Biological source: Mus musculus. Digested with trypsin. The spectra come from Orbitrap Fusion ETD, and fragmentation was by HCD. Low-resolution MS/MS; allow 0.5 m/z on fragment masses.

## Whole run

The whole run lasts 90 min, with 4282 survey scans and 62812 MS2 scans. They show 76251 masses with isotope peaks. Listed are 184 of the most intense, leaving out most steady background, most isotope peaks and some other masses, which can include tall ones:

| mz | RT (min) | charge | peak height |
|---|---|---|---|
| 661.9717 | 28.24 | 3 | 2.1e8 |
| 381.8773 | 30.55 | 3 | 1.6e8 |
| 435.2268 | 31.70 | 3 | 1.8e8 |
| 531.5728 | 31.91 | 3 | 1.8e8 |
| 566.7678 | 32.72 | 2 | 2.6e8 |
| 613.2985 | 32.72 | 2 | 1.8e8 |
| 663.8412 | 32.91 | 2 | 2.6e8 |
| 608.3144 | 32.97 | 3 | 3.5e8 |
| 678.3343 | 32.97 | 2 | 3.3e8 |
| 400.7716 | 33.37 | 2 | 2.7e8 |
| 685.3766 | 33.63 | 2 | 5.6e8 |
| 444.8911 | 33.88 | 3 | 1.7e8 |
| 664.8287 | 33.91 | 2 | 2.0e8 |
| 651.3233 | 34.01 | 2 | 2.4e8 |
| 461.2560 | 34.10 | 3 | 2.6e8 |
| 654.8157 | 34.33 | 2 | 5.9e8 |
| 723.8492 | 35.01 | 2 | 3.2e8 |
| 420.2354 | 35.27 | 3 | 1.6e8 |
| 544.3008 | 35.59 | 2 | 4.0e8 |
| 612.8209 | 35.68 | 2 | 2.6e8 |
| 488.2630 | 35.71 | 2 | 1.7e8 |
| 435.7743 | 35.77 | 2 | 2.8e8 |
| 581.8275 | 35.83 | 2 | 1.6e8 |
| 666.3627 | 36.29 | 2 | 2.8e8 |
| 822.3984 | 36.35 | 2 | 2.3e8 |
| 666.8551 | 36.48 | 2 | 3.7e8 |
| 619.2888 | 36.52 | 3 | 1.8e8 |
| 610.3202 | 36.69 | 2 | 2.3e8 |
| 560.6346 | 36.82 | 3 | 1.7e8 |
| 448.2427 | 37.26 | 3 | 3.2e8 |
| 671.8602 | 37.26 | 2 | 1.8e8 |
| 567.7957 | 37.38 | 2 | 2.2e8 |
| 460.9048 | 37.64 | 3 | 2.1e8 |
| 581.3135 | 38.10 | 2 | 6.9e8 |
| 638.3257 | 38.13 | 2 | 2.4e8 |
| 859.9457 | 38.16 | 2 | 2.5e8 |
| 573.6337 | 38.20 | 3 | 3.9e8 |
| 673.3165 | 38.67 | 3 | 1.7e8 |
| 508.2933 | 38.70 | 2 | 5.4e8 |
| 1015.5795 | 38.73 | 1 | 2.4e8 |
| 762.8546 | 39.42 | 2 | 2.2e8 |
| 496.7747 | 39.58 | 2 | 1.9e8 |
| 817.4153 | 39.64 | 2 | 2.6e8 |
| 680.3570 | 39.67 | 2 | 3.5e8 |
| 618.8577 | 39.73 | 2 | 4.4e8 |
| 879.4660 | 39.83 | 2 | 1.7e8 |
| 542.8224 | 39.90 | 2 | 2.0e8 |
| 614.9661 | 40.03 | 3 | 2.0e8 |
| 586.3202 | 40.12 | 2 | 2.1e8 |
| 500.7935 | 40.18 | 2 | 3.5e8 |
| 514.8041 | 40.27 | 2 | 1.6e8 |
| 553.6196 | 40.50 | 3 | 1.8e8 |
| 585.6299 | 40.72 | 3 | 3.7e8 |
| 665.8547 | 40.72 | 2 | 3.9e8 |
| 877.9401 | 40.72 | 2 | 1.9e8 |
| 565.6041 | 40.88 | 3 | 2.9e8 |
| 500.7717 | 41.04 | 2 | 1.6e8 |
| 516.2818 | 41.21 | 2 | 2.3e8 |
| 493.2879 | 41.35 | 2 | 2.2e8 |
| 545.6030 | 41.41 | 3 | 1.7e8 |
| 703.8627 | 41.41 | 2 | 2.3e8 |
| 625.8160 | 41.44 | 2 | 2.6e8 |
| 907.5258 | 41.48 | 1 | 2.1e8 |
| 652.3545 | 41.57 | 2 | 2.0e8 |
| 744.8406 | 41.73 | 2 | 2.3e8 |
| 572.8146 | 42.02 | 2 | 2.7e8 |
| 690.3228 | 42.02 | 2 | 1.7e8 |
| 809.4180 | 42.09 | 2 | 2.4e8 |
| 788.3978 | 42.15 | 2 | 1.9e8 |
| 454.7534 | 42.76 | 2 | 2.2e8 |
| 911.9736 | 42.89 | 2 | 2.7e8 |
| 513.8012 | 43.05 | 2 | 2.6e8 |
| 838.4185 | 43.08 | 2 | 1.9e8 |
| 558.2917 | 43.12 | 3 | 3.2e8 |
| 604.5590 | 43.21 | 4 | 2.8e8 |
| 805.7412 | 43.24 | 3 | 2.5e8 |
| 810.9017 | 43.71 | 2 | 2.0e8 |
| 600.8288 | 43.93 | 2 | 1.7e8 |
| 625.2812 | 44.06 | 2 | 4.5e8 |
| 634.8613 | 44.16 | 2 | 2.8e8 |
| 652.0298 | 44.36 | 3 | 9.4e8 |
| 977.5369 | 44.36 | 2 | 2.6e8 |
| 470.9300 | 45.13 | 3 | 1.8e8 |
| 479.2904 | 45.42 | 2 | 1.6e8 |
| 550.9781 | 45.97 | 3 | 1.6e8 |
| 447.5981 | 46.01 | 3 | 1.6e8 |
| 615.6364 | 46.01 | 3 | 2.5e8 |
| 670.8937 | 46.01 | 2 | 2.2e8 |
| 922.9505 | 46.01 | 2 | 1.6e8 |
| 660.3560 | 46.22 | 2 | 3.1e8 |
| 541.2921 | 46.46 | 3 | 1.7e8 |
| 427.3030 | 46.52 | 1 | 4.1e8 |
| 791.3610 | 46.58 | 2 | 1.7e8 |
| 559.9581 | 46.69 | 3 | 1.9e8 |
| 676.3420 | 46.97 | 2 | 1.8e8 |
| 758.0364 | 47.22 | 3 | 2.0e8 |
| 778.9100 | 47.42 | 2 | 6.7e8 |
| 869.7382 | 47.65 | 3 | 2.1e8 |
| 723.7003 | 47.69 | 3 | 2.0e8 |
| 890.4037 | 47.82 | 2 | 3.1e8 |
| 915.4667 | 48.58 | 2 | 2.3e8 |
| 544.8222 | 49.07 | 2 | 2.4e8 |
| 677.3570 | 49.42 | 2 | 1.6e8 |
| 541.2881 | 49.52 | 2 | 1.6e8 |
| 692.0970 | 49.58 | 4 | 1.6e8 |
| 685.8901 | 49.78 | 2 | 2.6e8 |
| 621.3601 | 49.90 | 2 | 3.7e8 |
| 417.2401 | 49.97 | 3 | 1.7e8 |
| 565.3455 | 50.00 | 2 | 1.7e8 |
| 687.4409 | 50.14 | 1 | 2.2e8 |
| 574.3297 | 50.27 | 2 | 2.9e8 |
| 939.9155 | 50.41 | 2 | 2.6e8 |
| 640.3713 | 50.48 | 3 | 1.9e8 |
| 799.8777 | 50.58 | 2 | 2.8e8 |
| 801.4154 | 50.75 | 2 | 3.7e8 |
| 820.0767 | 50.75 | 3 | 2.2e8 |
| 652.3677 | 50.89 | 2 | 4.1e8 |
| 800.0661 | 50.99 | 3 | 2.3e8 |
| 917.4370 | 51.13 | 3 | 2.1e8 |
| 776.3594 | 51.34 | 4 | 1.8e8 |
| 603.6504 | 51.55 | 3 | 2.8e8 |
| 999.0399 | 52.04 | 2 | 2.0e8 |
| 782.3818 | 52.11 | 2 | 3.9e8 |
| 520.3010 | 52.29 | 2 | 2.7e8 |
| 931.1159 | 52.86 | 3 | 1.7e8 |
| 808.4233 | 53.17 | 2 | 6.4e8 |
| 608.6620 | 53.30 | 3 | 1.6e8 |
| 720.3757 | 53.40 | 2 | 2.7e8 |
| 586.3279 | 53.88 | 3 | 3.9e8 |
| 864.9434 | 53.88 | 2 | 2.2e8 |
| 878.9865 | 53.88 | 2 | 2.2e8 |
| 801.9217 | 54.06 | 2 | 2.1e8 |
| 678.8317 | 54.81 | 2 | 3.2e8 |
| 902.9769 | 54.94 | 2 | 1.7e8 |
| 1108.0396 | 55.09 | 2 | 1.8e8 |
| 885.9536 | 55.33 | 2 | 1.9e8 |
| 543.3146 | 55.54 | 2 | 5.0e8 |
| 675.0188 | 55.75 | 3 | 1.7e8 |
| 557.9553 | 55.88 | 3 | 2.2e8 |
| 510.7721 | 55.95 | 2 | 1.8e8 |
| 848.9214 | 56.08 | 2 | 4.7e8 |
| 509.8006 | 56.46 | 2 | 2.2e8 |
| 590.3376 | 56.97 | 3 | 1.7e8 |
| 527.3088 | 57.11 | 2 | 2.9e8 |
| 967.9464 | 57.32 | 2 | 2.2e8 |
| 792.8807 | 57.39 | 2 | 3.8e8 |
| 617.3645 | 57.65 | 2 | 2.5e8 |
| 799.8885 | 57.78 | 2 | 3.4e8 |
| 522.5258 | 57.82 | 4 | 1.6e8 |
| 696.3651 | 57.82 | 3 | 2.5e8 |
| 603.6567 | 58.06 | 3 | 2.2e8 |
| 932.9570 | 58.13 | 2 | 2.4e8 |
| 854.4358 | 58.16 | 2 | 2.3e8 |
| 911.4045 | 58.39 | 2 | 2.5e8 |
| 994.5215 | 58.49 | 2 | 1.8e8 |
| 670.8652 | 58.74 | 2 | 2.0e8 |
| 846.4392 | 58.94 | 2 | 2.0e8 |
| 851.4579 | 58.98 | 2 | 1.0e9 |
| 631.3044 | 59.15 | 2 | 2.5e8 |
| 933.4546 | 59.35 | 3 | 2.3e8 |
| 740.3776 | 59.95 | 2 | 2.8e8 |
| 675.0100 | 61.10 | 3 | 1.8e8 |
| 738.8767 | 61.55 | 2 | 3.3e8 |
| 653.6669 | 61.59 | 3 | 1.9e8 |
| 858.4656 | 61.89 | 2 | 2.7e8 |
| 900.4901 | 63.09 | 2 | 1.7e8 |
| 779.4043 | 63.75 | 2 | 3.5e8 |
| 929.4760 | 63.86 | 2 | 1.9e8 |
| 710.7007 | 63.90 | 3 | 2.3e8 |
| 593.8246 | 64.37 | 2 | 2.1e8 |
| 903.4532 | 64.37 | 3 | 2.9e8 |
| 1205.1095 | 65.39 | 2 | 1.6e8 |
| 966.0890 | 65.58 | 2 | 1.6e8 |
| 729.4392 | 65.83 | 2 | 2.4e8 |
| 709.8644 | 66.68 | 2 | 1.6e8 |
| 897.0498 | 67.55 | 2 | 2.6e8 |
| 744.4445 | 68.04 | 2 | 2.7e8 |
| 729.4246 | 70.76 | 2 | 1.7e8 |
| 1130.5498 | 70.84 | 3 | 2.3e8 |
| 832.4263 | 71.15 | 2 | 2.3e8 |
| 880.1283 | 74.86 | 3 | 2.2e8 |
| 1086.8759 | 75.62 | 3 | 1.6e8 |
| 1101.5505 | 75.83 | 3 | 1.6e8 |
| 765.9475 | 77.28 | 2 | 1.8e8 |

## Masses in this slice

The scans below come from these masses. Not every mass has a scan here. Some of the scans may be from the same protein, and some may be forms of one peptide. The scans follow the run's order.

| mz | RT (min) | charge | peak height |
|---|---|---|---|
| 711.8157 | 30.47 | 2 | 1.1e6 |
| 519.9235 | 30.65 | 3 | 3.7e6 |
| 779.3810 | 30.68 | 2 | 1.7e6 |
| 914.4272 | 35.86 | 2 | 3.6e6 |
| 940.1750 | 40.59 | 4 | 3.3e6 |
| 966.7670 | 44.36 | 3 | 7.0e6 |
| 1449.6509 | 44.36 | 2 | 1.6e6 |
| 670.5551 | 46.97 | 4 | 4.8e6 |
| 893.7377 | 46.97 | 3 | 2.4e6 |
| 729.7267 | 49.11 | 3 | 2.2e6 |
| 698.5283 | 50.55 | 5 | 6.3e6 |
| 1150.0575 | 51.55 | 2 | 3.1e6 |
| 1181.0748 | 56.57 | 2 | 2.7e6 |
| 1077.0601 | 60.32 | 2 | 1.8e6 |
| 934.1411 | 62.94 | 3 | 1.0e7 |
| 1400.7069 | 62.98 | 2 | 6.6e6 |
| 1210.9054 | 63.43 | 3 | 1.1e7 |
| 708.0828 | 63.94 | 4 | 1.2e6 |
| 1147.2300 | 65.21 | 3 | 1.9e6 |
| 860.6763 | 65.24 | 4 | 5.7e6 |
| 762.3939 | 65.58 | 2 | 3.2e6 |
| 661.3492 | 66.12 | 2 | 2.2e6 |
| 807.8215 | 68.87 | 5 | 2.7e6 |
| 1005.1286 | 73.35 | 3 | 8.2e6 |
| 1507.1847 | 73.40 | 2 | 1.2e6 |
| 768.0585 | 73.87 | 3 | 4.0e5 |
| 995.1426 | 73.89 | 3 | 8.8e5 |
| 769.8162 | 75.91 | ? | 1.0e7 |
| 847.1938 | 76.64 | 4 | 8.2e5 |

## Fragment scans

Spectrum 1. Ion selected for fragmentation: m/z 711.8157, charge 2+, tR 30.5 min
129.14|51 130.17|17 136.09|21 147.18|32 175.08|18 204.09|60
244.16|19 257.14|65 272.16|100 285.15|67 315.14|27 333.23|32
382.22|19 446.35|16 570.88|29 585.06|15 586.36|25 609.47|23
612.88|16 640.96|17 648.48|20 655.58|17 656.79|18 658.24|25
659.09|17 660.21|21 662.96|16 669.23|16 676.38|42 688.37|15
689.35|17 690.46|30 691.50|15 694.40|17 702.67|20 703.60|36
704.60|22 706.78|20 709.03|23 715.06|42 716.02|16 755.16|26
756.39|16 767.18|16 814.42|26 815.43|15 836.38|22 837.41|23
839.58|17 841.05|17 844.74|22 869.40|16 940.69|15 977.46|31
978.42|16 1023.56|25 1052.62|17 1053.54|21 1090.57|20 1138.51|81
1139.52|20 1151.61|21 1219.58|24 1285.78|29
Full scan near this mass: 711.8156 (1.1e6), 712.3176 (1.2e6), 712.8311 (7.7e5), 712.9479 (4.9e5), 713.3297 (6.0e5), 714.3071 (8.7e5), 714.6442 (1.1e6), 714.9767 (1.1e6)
Fragment annotation: 147.18 -> y(1) +K, 204.09 -> y(2) +G, 333.23 -> y(3) +E, 446.35 -> y(4) +I, 609.47 -> y(5) +Y, 837.41 -> y(8) +GNG, 1023.56 -> y(10) +AD, 1138.51 -> y(11) +D, 1285.78 -> y(12) +F, 285.15 -> b(2) +HF, 586.36 -> b(5) +DAD, 814.42 -> b(8) +GNG, 977.46 -> b(9) +Y, 1090.57 -> b(10) +I, 1219.58 -> b(11) +E, 129.14 -> y(1)-H2O, 315.14 -> y(3)-H2O, 648.48 -> y(6)-H2O, 382.22 -> b(3)-H2O, 257.14 -> a(2), 136.09 -> immonium Y, 815.43 -> b(8) iso1, 978.42 -> b(9) iso1, 1139.52 -> y(11) iso1
Interpretation: HFDADGNGYIEGK
Probability: 0.99
Protein: Calretinin (Calb2, Q08331)

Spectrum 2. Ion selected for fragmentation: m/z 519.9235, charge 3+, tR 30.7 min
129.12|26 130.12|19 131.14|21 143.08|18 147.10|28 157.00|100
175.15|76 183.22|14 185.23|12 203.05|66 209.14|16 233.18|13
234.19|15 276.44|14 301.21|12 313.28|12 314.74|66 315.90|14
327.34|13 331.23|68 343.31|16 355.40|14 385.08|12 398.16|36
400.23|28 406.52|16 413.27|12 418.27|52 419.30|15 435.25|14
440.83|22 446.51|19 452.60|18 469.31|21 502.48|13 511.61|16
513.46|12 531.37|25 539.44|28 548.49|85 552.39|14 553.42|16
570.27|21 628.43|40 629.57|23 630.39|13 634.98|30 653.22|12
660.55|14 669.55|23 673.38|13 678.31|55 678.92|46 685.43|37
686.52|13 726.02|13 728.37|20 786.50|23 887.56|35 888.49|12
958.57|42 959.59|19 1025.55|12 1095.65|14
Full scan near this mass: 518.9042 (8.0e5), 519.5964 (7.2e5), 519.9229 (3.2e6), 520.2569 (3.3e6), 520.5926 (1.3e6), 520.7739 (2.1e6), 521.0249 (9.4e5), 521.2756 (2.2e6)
Fragment annotation: 147.10 -> y(1) +K, 234.19 -> y(2) +S, 331.23 -> y(3) +P, 418.27 -> y(4) +S, 531.37 -> y(5) +L, 628.43 -> y(6) +P, 314.74 -> y(6)^2+, 685.43 -> y(7) +G, 343.31 -> y(7)^2+, 786.50 -> y(8) +T, 887.56 -> y(9) +T, 958.57 -> y(10) +A, 1095.65 -> y(11) +H, 548.49 -> y(11)^2+, 678.31 -> y(13)^2+ +PY, 203.05 -> b(2) +SD, 129.12 -> y(1)-H2O, 400.23 -> y(4)-H2O, 539.44 -> y(11)-H2O^2+, 669.55 -> y(13)-H2O^2+, 175.15 -> a(2), 435.25 -> a(4) or y(9)-H2O^2+, 419.30 -> y(4) iso1, 686.52 -> y(7) iso1, 888.49 -> y(9) iso1, 959.59 -> y(10) iso1
Interpretation: SDPYHATTGPLSPSK
Probability: 0.99
Protein: Gap junction alpha-1 protein (Gja1, P23242)

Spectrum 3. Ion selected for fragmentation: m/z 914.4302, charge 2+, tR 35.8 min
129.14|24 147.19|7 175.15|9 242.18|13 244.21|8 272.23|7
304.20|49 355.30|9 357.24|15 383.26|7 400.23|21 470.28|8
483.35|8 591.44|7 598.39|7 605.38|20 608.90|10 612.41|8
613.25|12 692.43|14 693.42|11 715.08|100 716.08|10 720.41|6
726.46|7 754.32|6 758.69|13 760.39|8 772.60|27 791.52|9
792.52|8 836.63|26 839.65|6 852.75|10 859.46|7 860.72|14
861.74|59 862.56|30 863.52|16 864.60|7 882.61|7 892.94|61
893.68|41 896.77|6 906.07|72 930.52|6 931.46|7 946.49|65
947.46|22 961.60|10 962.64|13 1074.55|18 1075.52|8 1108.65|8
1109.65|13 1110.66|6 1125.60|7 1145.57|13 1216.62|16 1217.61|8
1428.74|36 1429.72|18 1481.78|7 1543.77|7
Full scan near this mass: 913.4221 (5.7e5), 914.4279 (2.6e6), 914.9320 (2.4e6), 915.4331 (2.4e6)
Fragment annotation: 175.15 -> y(1) +R, 304.20 -> y(2) +E, 605.38 -> y(4) +WD, 720.41 -> y(5) +D, 946.49 -> y(7) +PE, 1074.55 -> y(8) +K, 1145.57 -> y(9) +A, 1216.62 -> y(10) +A, 608.90 -> y(10)^2+, 1428.74 -> y(12) +PD, 715.08 -> y(12)^2+, 1543.77 -> y(13) +D, 772.60 -> y(13)^2+, 836.63 -> y(14)^2+ +K, 400.23 -> b(3) +[+43.0058]-IKD, 612.41 -> b(5) +PD, 754.32 -> b(7) +AA, 882.61 -> b(8) +K, 1108.65 -> b(10) +PE, 383.26 -> b(3)-NH3, 961.60 -> b(9)-H2O, 962.64 -> b(9)-NH3, 129.14 -> a(1), 726.46 -> a(7), 947.46 -> y(7) iso1, 1075.52 -> y(8) iso1, 1217.61 -> y(10) iso1, 1429.72 -> y(12) iso1
Interpretation: [+43.0058]-IKDPDAAKPEDWDER
Probability: 0.85
Runners-up: anything else, probability 0.15
Protein: Calreticulin (Calr, P14211)

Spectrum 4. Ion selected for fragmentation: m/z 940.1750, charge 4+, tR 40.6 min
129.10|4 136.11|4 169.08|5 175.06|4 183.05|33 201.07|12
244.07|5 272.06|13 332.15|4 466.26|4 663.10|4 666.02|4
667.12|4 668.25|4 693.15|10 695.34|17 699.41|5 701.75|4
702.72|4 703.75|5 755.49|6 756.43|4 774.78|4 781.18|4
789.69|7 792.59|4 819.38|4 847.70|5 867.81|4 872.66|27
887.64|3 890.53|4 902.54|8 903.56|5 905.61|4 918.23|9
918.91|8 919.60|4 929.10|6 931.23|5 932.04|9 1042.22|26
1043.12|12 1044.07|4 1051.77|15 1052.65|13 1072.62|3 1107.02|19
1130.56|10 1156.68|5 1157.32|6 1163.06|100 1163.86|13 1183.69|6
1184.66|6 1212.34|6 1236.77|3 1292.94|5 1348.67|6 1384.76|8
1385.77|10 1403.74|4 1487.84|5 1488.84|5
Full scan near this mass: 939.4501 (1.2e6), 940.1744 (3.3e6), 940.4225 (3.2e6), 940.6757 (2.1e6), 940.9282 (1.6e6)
Fragment annotation: -
Interpretation: unidentified

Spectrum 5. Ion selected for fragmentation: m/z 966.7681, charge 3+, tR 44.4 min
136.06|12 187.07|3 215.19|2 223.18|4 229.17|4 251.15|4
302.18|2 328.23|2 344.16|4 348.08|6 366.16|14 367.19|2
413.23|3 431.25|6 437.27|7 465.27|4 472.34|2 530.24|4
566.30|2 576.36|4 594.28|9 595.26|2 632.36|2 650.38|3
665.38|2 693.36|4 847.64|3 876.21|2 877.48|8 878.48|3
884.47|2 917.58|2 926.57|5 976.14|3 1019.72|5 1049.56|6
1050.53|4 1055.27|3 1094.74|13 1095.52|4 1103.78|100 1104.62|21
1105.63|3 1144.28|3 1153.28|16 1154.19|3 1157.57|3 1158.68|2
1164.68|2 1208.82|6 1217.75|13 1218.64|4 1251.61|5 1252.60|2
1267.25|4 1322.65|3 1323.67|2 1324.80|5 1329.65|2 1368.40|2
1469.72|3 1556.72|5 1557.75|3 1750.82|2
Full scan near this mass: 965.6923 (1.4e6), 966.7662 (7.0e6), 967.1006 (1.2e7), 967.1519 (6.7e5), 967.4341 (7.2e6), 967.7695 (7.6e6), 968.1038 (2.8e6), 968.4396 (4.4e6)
Fragment annotation: 472.34 -> y(4), 632.36 -> y(5) +C[+57.0215], 877.48 -> y(8) +SGT, 1049.56 -> y(10) +GD, 1164.68 -> y(11) +D, 1251.61 -> y(12) +S, 1322.65 -> y(13) +A, 1469.72 -> y(14) +F, 1556.72 -> y(15) +S, 847.64 -> y(16)^2+ +H, 1750.82 -> y(17) +G, 876.21 -> y(17)^2+, 926.57 -> y(18)^2+ +T, 976.14 -> y(19)^2+ +V, 1019.72 -> y(20)^2+ +S, 1103.78 -> y(22)^2+ +PA, 1153.28 -> y(23)^2+ +V, 1217.75 -> y(24)^2+ +E, 1267.25 -> y(25)^2+ +V, 1368.40 -> y(27)^2+ +SD, 251.15 -> b(2) +YS, 366.16 -> b(3) +D, 465.27 -> b(4) +V, 594.28 -> b(5) +E, 693.36 -> b(6) +V, 1094.74 -> y(22)-H2O^2+, 348.08 -> b(3)-H2O, 576.36 -> b(5)-H2O, 223.18 -> a(2), 437.27 -> a(4), 566.30 -> a(5), 665.38 -> a(6), 136.06 -> immonium Y, 595.26 -> b(5) iso1, 878.48 -> y(8) iso1, 1050.53 -> y(10) iso1, 1252.60 -> y(12) iso1, 1323.67 -> y(13) iso1, 1557.75 -> y(15) iso1
Interpretation: YSDVEVPASVTGHSFASDGDSGTC[+57.0215]SPLR
Probability: 0.99
Protein: Alpha-adducin (Add1, Q9QYC0)

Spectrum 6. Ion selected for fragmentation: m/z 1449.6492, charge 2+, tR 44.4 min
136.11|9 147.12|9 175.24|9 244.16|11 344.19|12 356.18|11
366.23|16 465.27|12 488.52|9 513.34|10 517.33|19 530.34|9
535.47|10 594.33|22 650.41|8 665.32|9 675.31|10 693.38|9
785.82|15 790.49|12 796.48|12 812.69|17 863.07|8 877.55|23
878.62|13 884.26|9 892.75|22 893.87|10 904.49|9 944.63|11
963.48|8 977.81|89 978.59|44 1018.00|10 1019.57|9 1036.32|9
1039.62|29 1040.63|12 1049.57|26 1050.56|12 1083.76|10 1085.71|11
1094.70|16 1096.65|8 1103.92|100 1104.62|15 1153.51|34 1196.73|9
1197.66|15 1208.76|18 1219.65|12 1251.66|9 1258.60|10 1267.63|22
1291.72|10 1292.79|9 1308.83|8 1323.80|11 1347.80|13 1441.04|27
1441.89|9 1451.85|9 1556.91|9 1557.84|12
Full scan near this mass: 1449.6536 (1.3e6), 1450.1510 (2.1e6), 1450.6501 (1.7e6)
The same neutral mass as scan 5, in a different charge state and at about the same time. The peaks in common include scan 5's b(4), b(5), b(6), y(8), y(10), y(12), y(22)^2+ and y(23)^2+.
Fragment annotation: 175.24 -> y(1) +R, 877.55 -> y(8), 1049.57 -> y(10) +GD, 1251.66 -> y(12) +SD, 1103.92 -> y(22)^2+, 1153.51 -> y(23)^2+ +V, 366.23 -> b(3) +YSD, 465.27 -> b(4) +V, 594.33 -> b(5) +E, 693.38 -> b(6) +V, 1083.76 -> b(22)^2+, 675.31 -> b(6)-H2O, 665.32 -> a(6), 790.49 -> y(7) or b(7), 1019.57 -> a(10) or y(20)^2+, 878.62 -> y(8) iso1, 1050.56 -> y(10) iso1
Interpretation: YSDVEVPASVTGHSFASDGDSGTC[+57.0215]SPLR
Probability: 0.90
Protein: Alpha-adducin (Add1, Q9QYC0)

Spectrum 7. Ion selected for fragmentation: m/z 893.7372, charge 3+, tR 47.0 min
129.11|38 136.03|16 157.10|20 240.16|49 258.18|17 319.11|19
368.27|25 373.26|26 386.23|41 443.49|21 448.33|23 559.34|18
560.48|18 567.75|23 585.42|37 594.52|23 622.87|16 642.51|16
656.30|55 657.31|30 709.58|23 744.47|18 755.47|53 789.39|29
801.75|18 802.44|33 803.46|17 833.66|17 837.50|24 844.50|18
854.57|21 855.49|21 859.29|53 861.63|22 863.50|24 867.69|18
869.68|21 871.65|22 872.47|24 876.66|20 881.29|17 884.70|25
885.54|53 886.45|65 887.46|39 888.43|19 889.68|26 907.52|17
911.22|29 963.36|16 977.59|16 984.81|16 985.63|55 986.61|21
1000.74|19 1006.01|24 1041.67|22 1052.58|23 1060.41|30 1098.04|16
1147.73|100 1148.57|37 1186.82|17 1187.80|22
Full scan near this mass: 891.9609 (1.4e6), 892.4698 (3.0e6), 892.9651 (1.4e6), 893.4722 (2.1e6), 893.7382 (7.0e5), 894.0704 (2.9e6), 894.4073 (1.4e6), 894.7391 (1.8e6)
Fragment annotation: 319.11 -> y(3) +SGR, 448.33 -> y(4) +E, 585.42 -> y(5) +H, 656.30 -> y(6) +A, 755.47 -> y(7) +V, 886.45 -> y(8) +M, 985.63 -> y(9) +V, 622.87 -> y(11)^2+ +C[+57.0215]V, 801.75 -> y(15)^2+, 837.50 -> y(16)^2+ +A, 911.22 -> y(17)^2+ +F, 984.81 -> y(18)^2+ +F, 1041.67 -> y(19)^2+ +N, 1147.73 -> y(21)^2+ +PD, 258.18 -> b(2) +EK, 386.23 -> b(3) +Q, 859.29 -> b(7), 567.75 -> b(10)^2+ +FAG, 963.36 -> b(17)^2+, 157.10 -> y(1)-H2O, 240.16 -> b(2)-H2O, 368.27 -> b(3)-H2O, 1060.41 -> b(9)-NH3, 789.39 -> b(14)-H2O^2+, 657.31 -> y(6) iso1, 887.46 -> y(8) iso1, 986.61 -> y(9) iso1
Interpretation: EKQPDNFFAGGEDC[+57.0215]VVMVAHESGR
Probability: 0.99
Protein: Neurocan core protein (Ncan, P55066)

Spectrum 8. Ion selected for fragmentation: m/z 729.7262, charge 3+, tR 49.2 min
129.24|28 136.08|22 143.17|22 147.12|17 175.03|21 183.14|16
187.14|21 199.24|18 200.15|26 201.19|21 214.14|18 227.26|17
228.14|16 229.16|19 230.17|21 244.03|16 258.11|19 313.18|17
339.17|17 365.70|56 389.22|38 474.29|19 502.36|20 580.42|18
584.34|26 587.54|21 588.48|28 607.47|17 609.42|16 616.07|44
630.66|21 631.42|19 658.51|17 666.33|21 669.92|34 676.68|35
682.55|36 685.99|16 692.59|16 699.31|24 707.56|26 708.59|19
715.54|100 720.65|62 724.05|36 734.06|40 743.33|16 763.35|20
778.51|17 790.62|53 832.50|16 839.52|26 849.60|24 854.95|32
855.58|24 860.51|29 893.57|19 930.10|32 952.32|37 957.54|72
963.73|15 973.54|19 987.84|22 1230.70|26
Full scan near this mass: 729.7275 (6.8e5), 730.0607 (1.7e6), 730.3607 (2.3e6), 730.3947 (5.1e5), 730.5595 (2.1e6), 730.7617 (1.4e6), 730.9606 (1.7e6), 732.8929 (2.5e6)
Fragment annotation: 175.03 -> y(1) +R, 365.70 -> y(6)^2+, 669.92 -> y(12)^2+, 734.06 -> y(13)^2+ +Q, 790.62 -> y(14)^2+ +L, 854.95 -> y(15)^2+ +E, 616.07 -> y(16)^3+ +H, 952.32 -> y(17)^2+ +G, 987.84 -> y(18)^2+ +A, 682.55 -> y(19)^3+ +A, 143.17 -> b(1) +[+43.0058]-V, 214.14 -> b(2) +A, 849.60 -> b(8), 963.73 -> b(18)^2+, 584.34 -> y(5)-H2O, 720.65 -> b(14)-H2O^2+, 724.05 -> p-H2O^3+
Interpretation: [+43.0058]-VAAGHELQPLAIVDQRPSSR
Probability: 0.70
Runners-up: anything else, probability 0.30
Protein: Gap junction alpha-1 protein (Gja1, P23242), if the peptide is right

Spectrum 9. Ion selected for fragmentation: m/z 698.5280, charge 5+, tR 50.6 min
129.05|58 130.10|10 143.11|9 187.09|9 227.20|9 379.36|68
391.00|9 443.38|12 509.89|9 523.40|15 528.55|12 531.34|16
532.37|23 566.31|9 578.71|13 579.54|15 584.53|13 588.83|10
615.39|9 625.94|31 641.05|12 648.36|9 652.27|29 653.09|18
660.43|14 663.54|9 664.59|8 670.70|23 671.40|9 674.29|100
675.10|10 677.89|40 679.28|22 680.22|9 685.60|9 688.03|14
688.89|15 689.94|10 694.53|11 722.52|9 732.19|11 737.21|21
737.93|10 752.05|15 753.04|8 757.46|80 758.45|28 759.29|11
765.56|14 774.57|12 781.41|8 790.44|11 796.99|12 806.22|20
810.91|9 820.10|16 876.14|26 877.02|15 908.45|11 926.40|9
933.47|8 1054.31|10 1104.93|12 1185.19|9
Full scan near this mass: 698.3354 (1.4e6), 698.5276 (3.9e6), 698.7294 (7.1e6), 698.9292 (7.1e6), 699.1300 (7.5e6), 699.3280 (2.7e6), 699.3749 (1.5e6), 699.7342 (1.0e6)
Fragment annotation: 531.34 -> y(4), 660.43 -> y(5) +E, 757.46 -> y(6) +P, 379.36 -> y(6)^2+, 443.38 -> y(7)^2+ +K, 528.55 -> y(9)^2+ +GL, 187.09 -> b(2) +EG, 926.40 -> b(8), 532.37 -> b(9)^2+ +H, 588.83 -> b(10)^2+ +I, 781.41 -> b(7)-NH3, 908.45 -> b(8)-H2O, 758.45 -> y(6) iso1
Interpretation: EGSSHNWQHITDQIGM[+57.0215]FC[+57.0215]FTGLKPEQVER
Probability: 0.25
Runners-up: anything else, probability 0.75
Protein: Aspartate aminotransferase, mitochondrial (Got2, P05202), if the peptide is right

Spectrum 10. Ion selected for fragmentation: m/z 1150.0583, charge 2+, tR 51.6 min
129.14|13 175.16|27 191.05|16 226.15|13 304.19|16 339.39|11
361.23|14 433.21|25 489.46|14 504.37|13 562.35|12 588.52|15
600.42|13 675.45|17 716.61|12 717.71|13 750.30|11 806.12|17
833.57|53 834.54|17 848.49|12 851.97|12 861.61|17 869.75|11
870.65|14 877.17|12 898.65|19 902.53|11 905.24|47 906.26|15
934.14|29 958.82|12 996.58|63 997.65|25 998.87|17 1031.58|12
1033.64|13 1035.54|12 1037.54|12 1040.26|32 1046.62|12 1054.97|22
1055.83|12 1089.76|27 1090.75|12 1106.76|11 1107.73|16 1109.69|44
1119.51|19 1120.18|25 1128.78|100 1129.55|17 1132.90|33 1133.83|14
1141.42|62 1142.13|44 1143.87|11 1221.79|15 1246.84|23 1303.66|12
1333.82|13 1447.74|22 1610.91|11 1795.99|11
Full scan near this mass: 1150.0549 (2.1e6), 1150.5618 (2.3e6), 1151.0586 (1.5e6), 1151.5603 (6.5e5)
Fragment annotation: 175.16 -> y(1) +R, 361.23 -> y(3) +SV, 489.46 -> y(4) +Q, 588.52 -> y(5) +V, 675.45 -> y(6) +S, 833.57 -> y(8) +GT, 996.58 -> y(9) +Y, 1109.69 -> y(10) +L, 1246.84 -> y(11) +H, 1333.82 -> y(12) +S, 1447.74 -> y(13) +N, 1610.91 -> y(14) +Y, 806.12 -> y(14)^2+, 1795.99 -> y(16) +GQ, 898.65 -> y(16)^2+, 934.14 -> y(17)^2+ +A, 191.05 -> b(1) +[+43.0058]-F, 304.19 -> b(2) +I, 433.21 -> b(3) +E, 504.37 -> b(4) +A, 1303.66 -> b(11), 1035.54 -> b(9)-H2O, 1141.42 -> p-H2O^2+, 997.65 -> y(9) iso1
Interpretation: [+43.0058]-FIEAGQYNSHLYGTSVQSVR
Probability: 0.85
Runners-up: anything else, probability 0.15
Protein: Disks large homolog 4 (Dlg4, Q62108)

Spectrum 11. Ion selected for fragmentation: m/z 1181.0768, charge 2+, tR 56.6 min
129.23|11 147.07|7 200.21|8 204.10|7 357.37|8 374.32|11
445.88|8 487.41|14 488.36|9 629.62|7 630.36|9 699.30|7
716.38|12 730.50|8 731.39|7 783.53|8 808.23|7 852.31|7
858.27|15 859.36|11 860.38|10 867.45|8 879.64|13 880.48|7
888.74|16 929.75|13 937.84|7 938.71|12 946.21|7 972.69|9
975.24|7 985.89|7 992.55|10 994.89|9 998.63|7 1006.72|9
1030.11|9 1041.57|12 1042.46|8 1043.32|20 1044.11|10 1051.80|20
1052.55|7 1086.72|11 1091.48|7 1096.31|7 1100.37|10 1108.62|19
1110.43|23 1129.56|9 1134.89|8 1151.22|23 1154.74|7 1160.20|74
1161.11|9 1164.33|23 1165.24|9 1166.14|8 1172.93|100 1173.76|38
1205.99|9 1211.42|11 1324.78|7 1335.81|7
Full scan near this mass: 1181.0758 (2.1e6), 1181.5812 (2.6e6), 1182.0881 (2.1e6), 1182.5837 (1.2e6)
Fragment annotation: 147.07 -> y(1) +K, 374.32 -> y(3) +NL, 487.41 -> y(4) +I, 730.50 -> y(7) +SGV, 972.69 -> y(9) +IE, 716.38 -> b(6), 992.55 -> b(8) +LY, 1129.56 -> b(9) +H, 1051.80 -> b(18)^2+, 129.23 -> y(1)-H2O, 357.37 -> y(3)-NH3, 1086.72 -> y(10)-NH3, 699.30 -> b(6)-NH3
Interpretation: [+43.0058]-TREGNDLYHEMIESGVINLK
Probability: 0.60
Runners-up: anything else, probability 0.40
Protein: ATP synthase F(1) complex catalytic subunit beta, mitochondrial (Atp5f1b, P56480), if the peptide is right

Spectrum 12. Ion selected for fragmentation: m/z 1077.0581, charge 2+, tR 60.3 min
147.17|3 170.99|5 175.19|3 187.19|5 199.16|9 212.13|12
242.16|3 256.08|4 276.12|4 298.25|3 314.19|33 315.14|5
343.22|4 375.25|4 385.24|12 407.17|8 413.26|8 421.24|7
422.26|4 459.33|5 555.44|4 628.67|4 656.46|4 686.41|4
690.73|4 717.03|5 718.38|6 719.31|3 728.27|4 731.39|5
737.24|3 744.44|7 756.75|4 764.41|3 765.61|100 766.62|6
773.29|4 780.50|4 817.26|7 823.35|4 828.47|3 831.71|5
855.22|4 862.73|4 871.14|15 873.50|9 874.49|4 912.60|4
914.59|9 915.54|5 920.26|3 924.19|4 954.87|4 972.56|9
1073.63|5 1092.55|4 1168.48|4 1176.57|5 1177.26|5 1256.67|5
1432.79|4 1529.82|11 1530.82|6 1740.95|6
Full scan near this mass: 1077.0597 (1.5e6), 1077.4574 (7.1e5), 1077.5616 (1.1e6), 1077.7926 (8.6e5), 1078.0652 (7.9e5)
Fragment annotation: 147.17 -> y(1) +K, 375.25 -> y(3) +LD, 718.38 -> y(6) +TNQ, 1073.63 -> y(9) +LEL, 1432.79 -> y(12) +PFD, 717.03 -> y(12)^2+, 1529.82 -> y(13) +P, 765.61 -> y(13)^2+, 1740.95 -> y(15) +PN, 871.14 -> y(15)^2+, 199.16 -> b(2) +VV, 314.19 -> b(3) +D, 413.26 -> b(4) +V, 1176.57 -> b(11)-NH3, 385.24 -> a(4), 1530.82 -> y(13) iso1
Interpretation: VVDVPNPPFDLELTNQLDK
Probability: 0.95
Protein: a variant or close relative of Neuronal cell adhesion molecule (Nrcam, Q810U4)

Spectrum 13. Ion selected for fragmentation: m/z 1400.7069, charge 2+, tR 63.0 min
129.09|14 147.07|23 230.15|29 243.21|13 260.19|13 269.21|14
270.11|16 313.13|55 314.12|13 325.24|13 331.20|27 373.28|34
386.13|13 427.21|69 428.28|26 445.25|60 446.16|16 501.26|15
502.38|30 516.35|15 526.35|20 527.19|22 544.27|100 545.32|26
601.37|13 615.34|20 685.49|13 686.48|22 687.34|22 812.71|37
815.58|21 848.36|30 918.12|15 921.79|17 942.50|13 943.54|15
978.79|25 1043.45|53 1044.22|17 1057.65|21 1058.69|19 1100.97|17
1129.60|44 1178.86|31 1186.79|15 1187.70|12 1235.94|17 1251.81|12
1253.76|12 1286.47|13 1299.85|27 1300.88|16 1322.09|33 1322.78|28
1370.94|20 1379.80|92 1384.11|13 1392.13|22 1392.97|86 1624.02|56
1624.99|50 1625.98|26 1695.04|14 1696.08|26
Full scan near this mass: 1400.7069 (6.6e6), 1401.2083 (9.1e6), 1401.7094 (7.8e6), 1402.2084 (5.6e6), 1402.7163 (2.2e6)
Fragment annotation: 147.07 -> y(1) +K, 260.19 -> y(2) +L, 373.28 -> y(3) +L, 502.38 -> y(4) +E, 615.34 -> y(5) +L, 686.48 -> y(6) +A, 815.58 -> y(7) +E, 943.54 -> y(8) +K, 1057.65 -> y(9) +N, 1186.79 -> y(10) +E, 1299.85 -> y(11) +L, 1624.02 -> y(14) +PNI, 812.71 -> y(14)^2+, 1695.04 -> y(15) +A, 848.36 -> y(15)^2+, 921.79 -> y(16)^2+ +F, 978.79 -> y(18)^2+ +GG, 1043.45 -> y(19)^2+ +E, 1100.97 -> y(20)^2+ +D, 1178.86 -> y(22)^2+ +VG, 1235.94 -> y(23)^2+ +N, 1286.47 -> y(24)^2+ +T, 1322.09 -> y(25)^2+ +A, 230.15 -> b(2) +[+43.0058]-DA, 331.20 -> b(3) +T, 445.25 -> b(4) +N, 544.27 -> b(5) +V, 601.37 -> b(6) +G, 129.09 -> y(1)-H2O, 243.21 -> y(2)-NH3, 313.13 -> b(3)-H2O, 427.21 -> b(4)-H2O, 526.35 -> b(5)-H2O, 527.19 -> b(5)-NH3, 942.50 -> b(10)-NH3, 516.35 -> a(5), 446.16 -> b(4) iso1, 545.32 -> b(5) iso1, 1187.70 -> y(10) iso1, 1300.88 -> y(11) iso1, 1624.99 -> y(14) iso1
Interpretation: [+43.0058]-DATNVGDEGGFAPNILENKEALELLK
Probability: 0.90
Protein: Alpha-enolase (Eno1, P17182)

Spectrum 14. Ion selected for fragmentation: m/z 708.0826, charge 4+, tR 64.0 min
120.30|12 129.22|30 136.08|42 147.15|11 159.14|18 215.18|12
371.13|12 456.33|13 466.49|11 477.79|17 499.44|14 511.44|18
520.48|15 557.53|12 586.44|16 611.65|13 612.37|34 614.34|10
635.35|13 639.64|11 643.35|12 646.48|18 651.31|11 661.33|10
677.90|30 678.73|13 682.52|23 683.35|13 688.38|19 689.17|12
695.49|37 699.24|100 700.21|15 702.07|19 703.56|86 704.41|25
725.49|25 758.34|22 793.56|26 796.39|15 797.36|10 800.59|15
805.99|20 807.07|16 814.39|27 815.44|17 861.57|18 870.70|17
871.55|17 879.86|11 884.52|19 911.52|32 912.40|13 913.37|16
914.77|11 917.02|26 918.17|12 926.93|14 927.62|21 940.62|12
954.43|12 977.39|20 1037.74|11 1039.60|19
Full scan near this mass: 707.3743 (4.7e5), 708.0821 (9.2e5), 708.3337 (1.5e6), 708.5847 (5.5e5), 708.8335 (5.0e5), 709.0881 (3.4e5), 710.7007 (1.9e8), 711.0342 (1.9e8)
Relative to scan 1, this peptide measures about 1406.68 Da heavier. The peaks in common include that scan's b(5), b(8), b(9) and y(1).
Fragment annotation: 147.15 -> y(1) +K, 646.48 -> y(5), 793.56 -> y(6) +F, 940.62 -> y(7) +F, 805.99 -> y(13)^2+, 870.70 -> y(14)^2+ +E, 926.93 -> y(15)^2+ +I, 586.44 -> b(5), 643.35 -> b(6) +G, 814.39 -> b(8) +NG, 977.39 -> b(9) +Y, 129.22 -> y(1)-H2O, 796.39 -> b(8)-H2O, 120.30 -> immonium F, 136.08 -> immonium Y, 797.36 -> b(8)-H2O iso1, 815.44 -> b(8) iso1
Interpretation: HFDADGNGYIEGKELENFFQELEK
Probability: 0.90
Protein: Calretinin (Calb2, Q08331)

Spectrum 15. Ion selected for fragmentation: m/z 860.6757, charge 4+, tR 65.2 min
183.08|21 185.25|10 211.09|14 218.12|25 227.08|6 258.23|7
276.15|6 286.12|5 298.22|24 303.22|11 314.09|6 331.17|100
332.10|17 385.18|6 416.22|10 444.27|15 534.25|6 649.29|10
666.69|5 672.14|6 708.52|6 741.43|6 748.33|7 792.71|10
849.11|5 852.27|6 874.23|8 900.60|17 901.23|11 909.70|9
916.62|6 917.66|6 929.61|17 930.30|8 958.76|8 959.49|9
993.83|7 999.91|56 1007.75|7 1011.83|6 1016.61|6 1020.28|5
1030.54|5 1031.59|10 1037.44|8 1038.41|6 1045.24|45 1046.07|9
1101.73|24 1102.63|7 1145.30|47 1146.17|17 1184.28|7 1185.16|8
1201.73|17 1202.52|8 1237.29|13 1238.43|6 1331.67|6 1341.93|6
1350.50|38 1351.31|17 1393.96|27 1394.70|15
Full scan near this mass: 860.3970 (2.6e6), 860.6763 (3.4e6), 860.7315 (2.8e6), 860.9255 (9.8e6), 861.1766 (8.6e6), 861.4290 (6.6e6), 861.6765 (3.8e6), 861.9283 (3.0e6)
Fragment annotation: 276.15 -> y(2) +EK, 534.25 -> y(4) +EE, 649.29 -> y(5) +D, 748.33 -> y(6) +V, 1031.59 -> y(9) +GIL, 1331.67 -> y(11) +YH, 792.71 -> y(13)^2+ +HD, 874.23 -> y(14)^2+ +Y, 909.70 -> y(15)^2+ +A, 958.76 -> y(16)^2+ +V, 1016.61 -> y(17)^2+ +D, 1045.24 -> y(18)^2+ +G, 1101.73 -> y(19)^2+ +L, 1145.30 -> y(20)^2+ +S, 1201.73 -> y(21)^2+ +L, 1237.29 -> y(22)^2+ +A, 1350.50 -> y(24)^2+ +PE, 1393.96 -> y(25)^2+ +S, 999.91 -> y(27)^3+ +PI, 1037.44 -> y(28)^3+ +L, 218.12 -> b(2) +C[+57.0215]G, 331.17 -> b(3) +L, 444.27 -> b(4) +L, 741.43 -> b(7) +PIS, 258.23 -> y(2)-H2O, 303.22 -> a(3), 416.22 -> a(4), 900.60 -> y(15)-H2O^2+ or y(24)^3+
Interpretation: C[+57.0215]GLLPISPEALSLGDVAYHDYHGILVDEEEK
Probability: 0.99
Protein: Alpha-adducin (Add1, Q9QYC0)

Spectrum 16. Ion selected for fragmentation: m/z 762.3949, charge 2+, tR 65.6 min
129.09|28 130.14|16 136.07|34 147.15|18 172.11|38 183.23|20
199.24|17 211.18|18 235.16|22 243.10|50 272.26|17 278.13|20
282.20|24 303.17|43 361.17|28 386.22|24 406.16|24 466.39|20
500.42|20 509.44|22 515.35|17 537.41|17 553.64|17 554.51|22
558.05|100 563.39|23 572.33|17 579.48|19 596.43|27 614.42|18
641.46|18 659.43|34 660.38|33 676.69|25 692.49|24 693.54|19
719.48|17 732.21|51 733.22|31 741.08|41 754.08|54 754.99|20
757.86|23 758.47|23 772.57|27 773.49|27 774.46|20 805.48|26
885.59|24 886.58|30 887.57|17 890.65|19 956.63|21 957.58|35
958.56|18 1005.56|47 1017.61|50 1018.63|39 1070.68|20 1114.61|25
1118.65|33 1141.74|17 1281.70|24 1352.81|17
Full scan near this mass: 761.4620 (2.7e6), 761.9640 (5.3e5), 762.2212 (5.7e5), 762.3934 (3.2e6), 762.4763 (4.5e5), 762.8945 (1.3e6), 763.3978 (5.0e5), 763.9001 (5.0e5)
Fragment annotation: 147.15 -> y(1) +K, 278.13 -> y(2) +M, 890.65 -> y(7), 1005.56 -> y(8) +D, 1118.65 -> y(9) +I, 1281.70 -> y(10) +Y, 641.46 -> y(10)^2+, 1352.81 -> y(11) +A, 172.11 -> b(1) +[+43.0058]-Q, 243.10 -> b(2) +A, 406.16 -> b(3) +Y, 129.09 -> y(1)-H2O, 136.07 -> immonium Y
Interpretation: [+43.0058]-QAYIDKLEELMK
Probability: 0.90
Protein: Heat shock protein 105 kDa (Hsph1, Q61699)

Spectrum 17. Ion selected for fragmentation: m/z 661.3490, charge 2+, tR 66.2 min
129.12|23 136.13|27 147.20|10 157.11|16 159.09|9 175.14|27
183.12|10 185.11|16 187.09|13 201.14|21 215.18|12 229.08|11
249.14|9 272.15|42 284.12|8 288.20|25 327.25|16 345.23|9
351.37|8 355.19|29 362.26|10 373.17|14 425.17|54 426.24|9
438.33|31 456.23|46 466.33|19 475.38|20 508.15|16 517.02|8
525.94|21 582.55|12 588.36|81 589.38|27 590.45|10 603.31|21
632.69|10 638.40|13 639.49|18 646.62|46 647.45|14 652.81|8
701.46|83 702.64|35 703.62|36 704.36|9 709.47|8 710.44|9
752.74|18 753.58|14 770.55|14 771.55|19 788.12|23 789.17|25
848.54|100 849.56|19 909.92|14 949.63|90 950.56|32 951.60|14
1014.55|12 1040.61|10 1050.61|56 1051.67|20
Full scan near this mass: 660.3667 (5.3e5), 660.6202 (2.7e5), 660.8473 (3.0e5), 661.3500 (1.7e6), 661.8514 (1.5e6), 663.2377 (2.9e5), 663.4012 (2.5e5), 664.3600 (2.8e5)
Fragment annotation: 175.14 -> y(1) +R, 288.20 -> y(2) +L, 588.36 -> y(4) +YH, 701.46 -> y(5) +L, 351.37 -> y(5)^2+, 848.54 -> y(6) +F, 949.63 -> y(7) +T, 475.38 -> y(7)^2+, 1050.61 -> y(8) +T, 525.94 -> y(8)^2+, 582.55 -> y(9)^2+ +L, 159.09 -> b(1) +[+43.0058]-D, 272.15 -> b(2) +L, 373.17 -> b(3) +T, 157.11 -> y(1)-H2O, 355.19 -> b(3)-H2O, 456.23 -> b(4)-H2O, 603.31 -> b(5)-H2O, 345.23 -> a(3), 425.17 -> y(3) or y(6)^2+, 136.13 -> immonium Y, 589.38 -> y(4) iso1, 702.64 -> y(5) iso1, 849.56 -> y(6) iso1, 950.56 -> y(7) iso1, 1051.67 -> y(8) iso1
Interpretation: [+43.0058]-DLTTFLYHLR
Probability: 0.85
Runners-up: anything else, probability 0.15
Protein: Solute carrier family 12 member 5 (Slc12a5, Q91V14)

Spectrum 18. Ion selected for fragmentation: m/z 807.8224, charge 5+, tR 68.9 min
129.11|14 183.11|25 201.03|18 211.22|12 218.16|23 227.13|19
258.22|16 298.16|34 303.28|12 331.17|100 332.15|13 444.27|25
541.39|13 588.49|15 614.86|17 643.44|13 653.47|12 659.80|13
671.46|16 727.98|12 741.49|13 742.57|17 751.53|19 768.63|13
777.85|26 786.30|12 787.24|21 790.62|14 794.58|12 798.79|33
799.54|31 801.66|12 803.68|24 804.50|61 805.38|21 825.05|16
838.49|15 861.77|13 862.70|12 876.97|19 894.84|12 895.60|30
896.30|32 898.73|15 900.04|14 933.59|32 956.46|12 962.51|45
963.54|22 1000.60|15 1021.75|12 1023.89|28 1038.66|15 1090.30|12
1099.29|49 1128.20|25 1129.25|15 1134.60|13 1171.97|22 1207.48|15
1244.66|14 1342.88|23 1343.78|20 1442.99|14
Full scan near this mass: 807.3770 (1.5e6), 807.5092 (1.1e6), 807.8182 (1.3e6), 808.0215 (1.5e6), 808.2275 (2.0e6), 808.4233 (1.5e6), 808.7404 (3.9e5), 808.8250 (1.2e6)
Relative to scan 15, the neutral mass is about 595.40 Da heavier. Shared peaks include scan 15's b(2), b(3), b(4) and b(7). Shifted by that mass, divided by the ion's charge: scan 15's y(5) to 1244.66 (y(10) here), y(13)^2+ to 1090.30 (y(18)^2+ here), y(14)^2+ to 1171.97 (y(19)^2+ here), y(15)^2+ to 1207.48 (y(20)^2+ here), y(18)^2+ to 1342.88 (y(23)^2+ here).
Fragment annotation: 742.57 -> y(6), 1000.60 -> y(8) +EE, 1244.66 -> y(10) +DE, 1021.75 -> y(17)^2+, 1090.30 -> y(18)^2+ +H, 1171.97 -> y(19)^2+ +Y, 1207.48 -> y(20)^2+ +A, 1342.88 -> y(23)^2+ +GDV, 895.60 -> y(23)^3+, 933.59 -> y(24)^3+ +L, 1442.99 -> y(25)^2+ +S, 962.51 -> y(25)^3+, 1023.89 -> y(27)^3+ +AL, 1099.29 -> y(29)^3+ +PE, 218.16 -> b(2) +C[+57.0215]G, 331.17 -> b(3) +L, 444.27 -> b(4) +L, 541.39 -> b(5) +P, 741.49 -> b(7) +IS, 838.49 -> b(8) +P, 1038.66 -> b(10) +EA, 129.11 -> y(1)-H2O, 258.22 -> y(2)-NH3, 303.28 -> a(3), 804.50 -> p-H2O^5+
Interpretation: C[+57.0215]GLLPISPEALSLGDVAYHDYHGILVDEEEKILIQK
Probability: 0.99
Protein: Alpha-adducin (Add1, Q9QYC0)

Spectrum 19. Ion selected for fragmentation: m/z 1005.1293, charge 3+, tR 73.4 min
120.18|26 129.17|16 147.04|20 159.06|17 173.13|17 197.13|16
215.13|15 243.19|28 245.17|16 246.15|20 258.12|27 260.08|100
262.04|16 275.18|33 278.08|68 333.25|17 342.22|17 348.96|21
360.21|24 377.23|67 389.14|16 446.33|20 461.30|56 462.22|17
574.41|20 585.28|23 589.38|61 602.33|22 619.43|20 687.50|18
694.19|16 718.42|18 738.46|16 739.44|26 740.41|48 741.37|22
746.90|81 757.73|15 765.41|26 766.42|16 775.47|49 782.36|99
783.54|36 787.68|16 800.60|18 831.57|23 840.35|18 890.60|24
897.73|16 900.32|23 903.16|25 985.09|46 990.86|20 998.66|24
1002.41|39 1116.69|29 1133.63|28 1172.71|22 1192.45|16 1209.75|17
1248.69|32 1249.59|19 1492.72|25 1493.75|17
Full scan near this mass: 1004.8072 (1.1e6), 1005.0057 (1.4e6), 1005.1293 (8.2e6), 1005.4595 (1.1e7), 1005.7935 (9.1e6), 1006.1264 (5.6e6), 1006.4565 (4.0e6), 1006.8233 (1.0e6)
Fragment annotation: 147.04 -> y(1) +K, 275.18 -> y(2) +Q, 461.30 -> y(3) +W, 589.38 -> y(5) +GA, 775.47 -> y(6) +W, 890.60 -> y(7) +D, 1133.63 -> y(9) +QD, 1248.69 -> y(10) +D, 1492.72 -> y(12) +PF, 746.90 -> y(12)^2+, 1116.69 -> y(19)^2+, 278.08 -> b(2) +[+43.0058]-SF, 377.23 -> b(3) +V, 619.43 -> b(5) +QN, 782.36 -> b(6) +Y, 129.17 -> y(1)-H2O, 258.12 -> y(2)-NH3, 260.08 -> b(2)-H2O, 602.33 -> b(5)-NH3, 765.41 -> b(6)-NH3, 120.18 -> immonium F, 159.06 -> immonium W, 462.22 -> y(3) iso1, 766.42 -> b(6)-NH3 iso1, 783.54 -> b(6) iso1, 1249.59 -> y(10) iso1, 1493.75 -> y(12) iso1
Interpretation: [+43.0058]-SFVQNYPVVSIEDPFDQDDWGAWQK
Probability: 0.85
Runners-up: anything else, probability 0.15
Protein: Alpha-enolase (Eno1, P17182)

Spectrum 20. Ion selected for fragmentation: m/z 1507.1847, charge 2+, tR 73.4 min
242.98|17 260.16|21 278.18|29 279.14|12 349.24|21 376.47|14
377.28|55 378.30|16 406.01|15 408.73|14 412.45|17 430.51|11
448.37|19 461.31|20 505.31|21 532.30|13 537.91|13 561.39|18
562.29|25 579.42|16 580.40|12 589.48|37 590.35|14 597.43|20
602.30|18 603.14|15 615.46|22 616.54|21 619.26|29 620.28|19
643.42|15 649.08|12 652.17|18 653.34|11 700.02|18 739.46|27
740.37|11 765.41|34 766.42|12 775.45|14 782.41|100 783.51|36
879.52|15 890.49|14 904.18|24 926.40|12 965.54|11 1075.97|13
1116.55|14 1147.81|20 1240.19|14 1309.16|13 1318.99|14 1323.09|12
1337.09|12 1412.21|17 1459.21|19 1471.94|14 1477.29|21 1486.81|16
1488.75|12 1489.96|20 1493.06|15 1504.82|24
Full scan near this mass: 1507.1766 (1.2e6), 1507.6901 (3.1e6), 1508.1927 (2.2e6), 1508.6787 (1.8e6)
The same neutral mass as scan 19, in a different charge state and at about the same time. Recurring here: scan 19's b(2), b(3), b(5), b(6), y(3), y(5), y(6) and y(7).
Fragment annotation: 461.31 -> y(3) +WQK, 532.30 -> y(4) +A, 589.48 -> y(5) +G, 775.45 -> y(6) +W, 890.49 -> y(7) +D, 278.18 -> b(2) +[+43.0058]-SF, 377.28 -> b(3) +V, 505.31 -> b(4) +Q, 619.26 -> b(5) +N, 782.41 -> b(6) +Y, 879.52 -> b(7) +P, 260.16 -> b(2)-H2O, 602.30 -> b(5)-NH3, 765.41 -> b(6)-NH3, 1504.82 -> b(13)-NH3, 349.24 -> a(3), 1116.55 -> y(9)-NH3 or y(19)^2+, 378.30 -> b(3) iso1, 590.35 -> y(5) iso1, 766.42 -> b(6)-NH3 iso1, 783.51 -> b(6) iso1
Interpretation: [+43.0058]-SFVQNYPVVSIEDPFDQDDWGAWQK
Probability: 0.90
Protein: Alpha-enolase (Eno1, P17182)

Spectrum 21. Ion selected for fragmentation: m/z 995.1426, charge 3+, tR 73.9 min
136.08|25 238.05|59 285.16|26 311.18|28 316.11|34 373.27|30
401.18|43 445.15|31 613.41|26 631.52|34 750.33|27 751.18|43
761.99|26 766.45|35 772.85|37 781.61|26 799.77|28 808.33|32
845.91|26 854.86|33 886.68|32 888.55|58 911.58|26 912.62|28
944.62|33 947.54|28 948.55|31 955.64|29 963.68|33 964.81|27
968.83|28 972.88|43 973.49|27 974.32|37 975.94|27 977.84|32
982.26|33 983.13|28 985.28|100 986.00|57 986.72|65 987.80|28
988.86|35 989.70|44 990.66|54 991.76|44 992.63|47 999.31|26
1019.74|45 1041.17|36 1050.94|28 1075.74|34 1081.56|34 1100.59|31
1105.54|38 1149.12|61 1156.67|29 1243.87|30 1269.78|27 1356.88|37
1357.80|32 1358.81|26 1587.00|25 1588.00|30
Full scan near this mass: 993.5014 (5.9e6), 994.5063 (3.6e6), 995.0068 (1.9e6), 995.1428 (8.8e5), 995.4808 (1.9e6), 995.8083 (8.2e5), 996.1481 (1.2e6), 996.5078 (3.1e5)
Fragment annotation: 1156.67 -> y(9), 1243.87 -> y(10) +S, 750.33 -> y(13)^2+ +ALA, 985.28 -> y(17)^2+, 1149.12 -> y(20)^2+ +AQE, 766.45 -> y(20)^3+, 445.15 -> b(4), 285.16 -> y(2)-H2O, 975.94 -> y(17)-H2O^2+, 136.08 -> immonium Y
Interpretation: [+42.0106]-SAEDLEAQEDELLALASIYDADEFRK
Probability: 0.80
Runners-up: TGTQNEAALLALM[+15.9949]EKTGYNMVQENGQR, probability 0.10
Another sequence also explains some of the peaks.
Protein: E3 ubiquitin-protein ligase RNF14 (Rnf14, Q9JI90), if the peptide is right

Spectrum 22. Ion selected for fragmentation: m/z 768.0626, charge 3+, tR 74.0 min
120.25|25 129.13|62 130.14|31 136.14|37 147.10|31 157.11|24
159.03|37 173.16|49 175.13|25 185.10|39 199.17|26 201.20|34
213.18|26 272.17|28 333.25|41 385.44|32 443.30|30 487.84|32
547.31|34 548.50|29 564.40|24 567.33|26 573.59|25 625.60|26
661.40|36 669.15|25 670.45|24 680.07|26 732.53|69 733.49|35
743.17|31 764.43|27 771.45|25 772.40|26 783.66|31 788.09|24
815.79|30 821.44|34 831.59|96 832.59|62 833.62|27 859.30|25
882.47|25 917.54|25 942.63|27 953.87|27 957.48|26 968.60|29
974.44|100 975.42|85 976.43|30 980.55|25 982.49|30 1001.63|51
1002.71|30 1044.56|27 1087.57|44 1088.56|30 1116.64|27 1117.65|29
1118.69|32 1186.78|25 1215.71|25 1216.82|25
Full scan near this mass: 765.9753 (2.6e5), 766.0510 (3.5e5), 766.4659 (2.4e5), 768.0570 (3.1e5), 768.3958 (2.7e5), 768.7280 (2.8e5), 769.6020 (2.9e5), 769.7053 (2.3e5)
Fragment annotation: 147.10 -> y(1) +K, 333.25 -> y(3) +SV, 547.31 -> y(5) +TL, 661.40 -> y(6) +N, 732.53 -> y(7) +A, 831.59 -> y(8) +V, 1001.63 -> y(10) +GI, 1116.64 -> y(11) +D, 1215.71 -> y(12) +V, 882.47 -> y(17)^2+, 443.30 -> b(3) +[+43.0058]-HFD, 917.54 -> b(7), 974.44 -> b(8) +G, 487.84 -> b(8)^2+, 1087.57 -> b(9) +I, 680.07 -> b(12)^2+ +VDG, 821.44 -> b(15)^2+ +IVA, 129.13 -> y(1)-H2O, 120.25 -> immonium F, 733.49 -> y(7) iso1, 832.59 -> y(8) iso1, 1002.71 -> y(10) iso1, 1088.56 -> b(9) iso1
Interpretation: [+43.0058]-HFDPFTEGIVDGIVANTLSVK
Probability: 0.55
Runners-up: anything else, probability 0.45
Protein: 1-phosphatidylinositol 4,5-bisphosphate phosphodiesterase beta-1 (Plcb1, Q9Z1B3), if the peptide is right

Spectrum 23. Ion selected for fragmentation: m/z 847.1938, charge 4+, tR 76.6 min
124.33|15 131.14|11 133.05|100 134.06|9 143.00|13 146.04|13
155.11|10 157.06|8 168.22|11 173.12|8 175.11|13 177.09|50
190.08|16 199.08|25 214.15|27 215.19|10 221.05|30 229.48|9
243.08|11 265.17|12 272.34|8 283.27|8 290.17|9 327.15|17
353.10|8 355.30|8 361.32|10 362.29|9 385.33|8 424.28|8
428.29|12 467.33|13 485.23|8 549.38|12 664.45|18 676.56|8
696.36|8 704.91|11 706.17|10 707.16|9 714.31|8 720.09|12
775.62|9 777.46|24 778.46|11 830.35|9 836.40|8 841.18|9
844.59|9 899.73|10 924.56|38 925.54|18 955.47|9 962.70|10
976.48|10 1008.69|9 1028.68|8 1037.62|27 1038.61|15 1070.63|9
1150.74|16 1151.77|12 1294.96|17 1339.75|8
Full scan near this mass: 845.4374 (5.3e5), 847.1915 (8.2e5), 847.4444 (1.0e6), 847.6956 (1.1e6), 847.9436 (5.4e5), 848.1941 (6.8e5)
Fragment annotation: 175.11 -> y(1) +R, 549.38 -> y(4) +NIF, 664.45 -> y(5) +D, 777.46 -> y(6) +I, 924.56 -> y(7) +F, 1037.62 -> y(8) +L, 1150.74 -> y(9) +L, 775.62 -> y(13)^2+, 1294.96 -> y(21)^2+, 143.00 -> b(1) +[+43.0058]-V, 214.15 -> b(2) +A, 327.15 -> b(3) +L, 428.29 -> b(4) +T, 485.23 -> b(5) +G, 157.06 -> y(1)-H2O, 467.33 -> b(5)-H2O, 778.46 -> y(6) iso1, 925.54 -> y(7) iso1, 1038.61 -> y(8) iso1, 1151.77 -> y(9) iso1
Interpretation: [+43.0058]-VALTGLTVAEYFRDQEGQDVLLFIDNIFR
Probability: 0.85
Runners-up: anything else, probability 0.15
Protein: ATP synthase F(1) complex catalytic subunit beta, mitochondrial (Atp5f1b, P56480)

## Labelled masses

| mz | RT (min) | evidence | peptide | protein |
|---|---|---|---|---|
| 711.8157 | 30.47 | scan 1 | HFDADGNGYIEGK | Calb2 |
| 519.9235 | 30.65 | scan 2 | SDPYHATTGPLSPSK | Gja1 |
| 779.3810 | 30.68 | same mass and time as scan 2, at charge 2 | SDPYHATTGPLSPSK | Gja1 |
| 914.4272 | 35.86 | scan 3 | [+43.0058]-IKDPDAAKPEDWDER | Calr |
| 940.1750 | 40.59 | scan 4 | unassigned | - |
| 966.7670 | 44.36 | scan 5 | YSDVEVPASVTGHSFASDGDSGTC[+57.0215]SPLR | Add1 |
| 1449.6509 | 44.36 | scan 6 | YSDVEVPASVTGHSFASDGDSGTC[+57.0215]SPLR | Add1 |
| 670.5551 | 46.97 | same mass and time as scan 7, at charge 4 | EKQPDNFFAGGEDC[+57.0215]VVMVAHESGR | Ncan |
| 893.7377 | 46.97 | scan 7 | EKQPDNFFAGGEDC[+57.0215]VVMVAHESGR | Ncan |
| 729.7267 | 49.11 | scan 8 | [+43.0058]-VAAGHELQPLAIVDQRPSSR (uncertain) | Gja1, if the peptide is right |
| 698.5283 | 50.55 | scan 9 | EGSSHNWQHITDQIGM[+57.0215]FC[+57.0215]FTGLKPEQVER (only a guess) | Got2, if the peptide is right |
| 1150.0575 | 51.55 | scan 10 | [+43.0058]-FIEAGQYNSHLYGTSVQSVR | Dlg4 |
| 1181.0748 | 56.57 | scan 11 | [+43.0058]-TREGNDLYHEMIESGVINLK (uncertain) | Atp5f1b, if the peptide is right |
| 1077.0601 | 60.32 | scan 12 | VVDVPNPPFDLELTNQLDK | a variant or close relative of Nrcam |
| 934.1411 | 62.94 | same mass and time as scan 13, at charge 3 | [+43.0058]-DATNVGDEGGFAPNILENKEALELLK | Eno1 |
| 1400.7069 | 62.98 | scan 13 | [+43.0058]-DATNVGDEGGFAPNILENKEALELLK | Eno1 |
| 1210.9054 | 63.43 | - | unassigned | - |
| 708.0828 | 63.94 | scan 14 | HFDADGNGYIEGKELENFFQELEK | Calb2 |
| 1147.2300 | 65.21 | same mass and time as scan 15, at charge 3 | C[+57.0215]GLLPISPEALSLGDVAYHDYHGILVDEEEK | Add1 |
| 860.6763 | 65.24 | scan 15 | C[+57.0215]GLLPISPEALSLGDVAYHDYHGILVDEEEK | Add1 |
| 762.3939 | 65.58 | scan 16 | [+43.0058]-QAYIDKLEELMK | Hsph1 |
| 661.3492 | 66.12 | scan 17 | [+43.0058]-DLTTFLYHLR | Slc12a5 |
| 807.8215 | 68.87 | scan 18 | C[+57.0215]GLLPISPEALSLGDVAYHDYHGILVDEEEKILIQK | Add1 |
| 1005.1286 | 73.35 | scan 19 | [+43.0058]-SFVQNYPVVSIEDPFDQDDWGAWQK | Eno1 |
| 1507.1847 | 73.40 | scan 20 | [+43.0058]-SFVQNYPVVSIEDPFDQDDWGAWQK | Eno1 |
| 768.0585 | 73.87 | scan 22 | [+43.0058]-HFDPFTEGIVDGIVANTLSVK (uncertain) | Plcb1, if the peptide is right |
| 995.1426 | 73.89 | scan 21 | [+42.0106]-SAEDLEAQEDELLALASIYDADEFRK (uncertain) | Rnf14, if the peptide is right |
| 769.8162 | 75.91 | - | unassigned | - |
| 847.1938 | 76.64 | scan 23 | [+43.0058]-VALTGLTVAEYFRDQEGQDVLLFIDNIFR | Atp5f1b |

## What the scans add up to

- Scans 1 and 14: 2 peptides of Calretinin (Calb2, Q08331). These scans cover residues 27-50 of its 271 residues.
- Scans 5, 6, 15 and 18: 3 peptides of Alpha-adducin (Add1, Q9QYC0). These scans cover residues 253-288 and 407-434 of its 735 residues.
- Scans 13, 19 and 20: 2 peptides of Alpha-enolase (Eno1, P17182). These scans cover residues 203-228 and 282-306 of its 434 residues.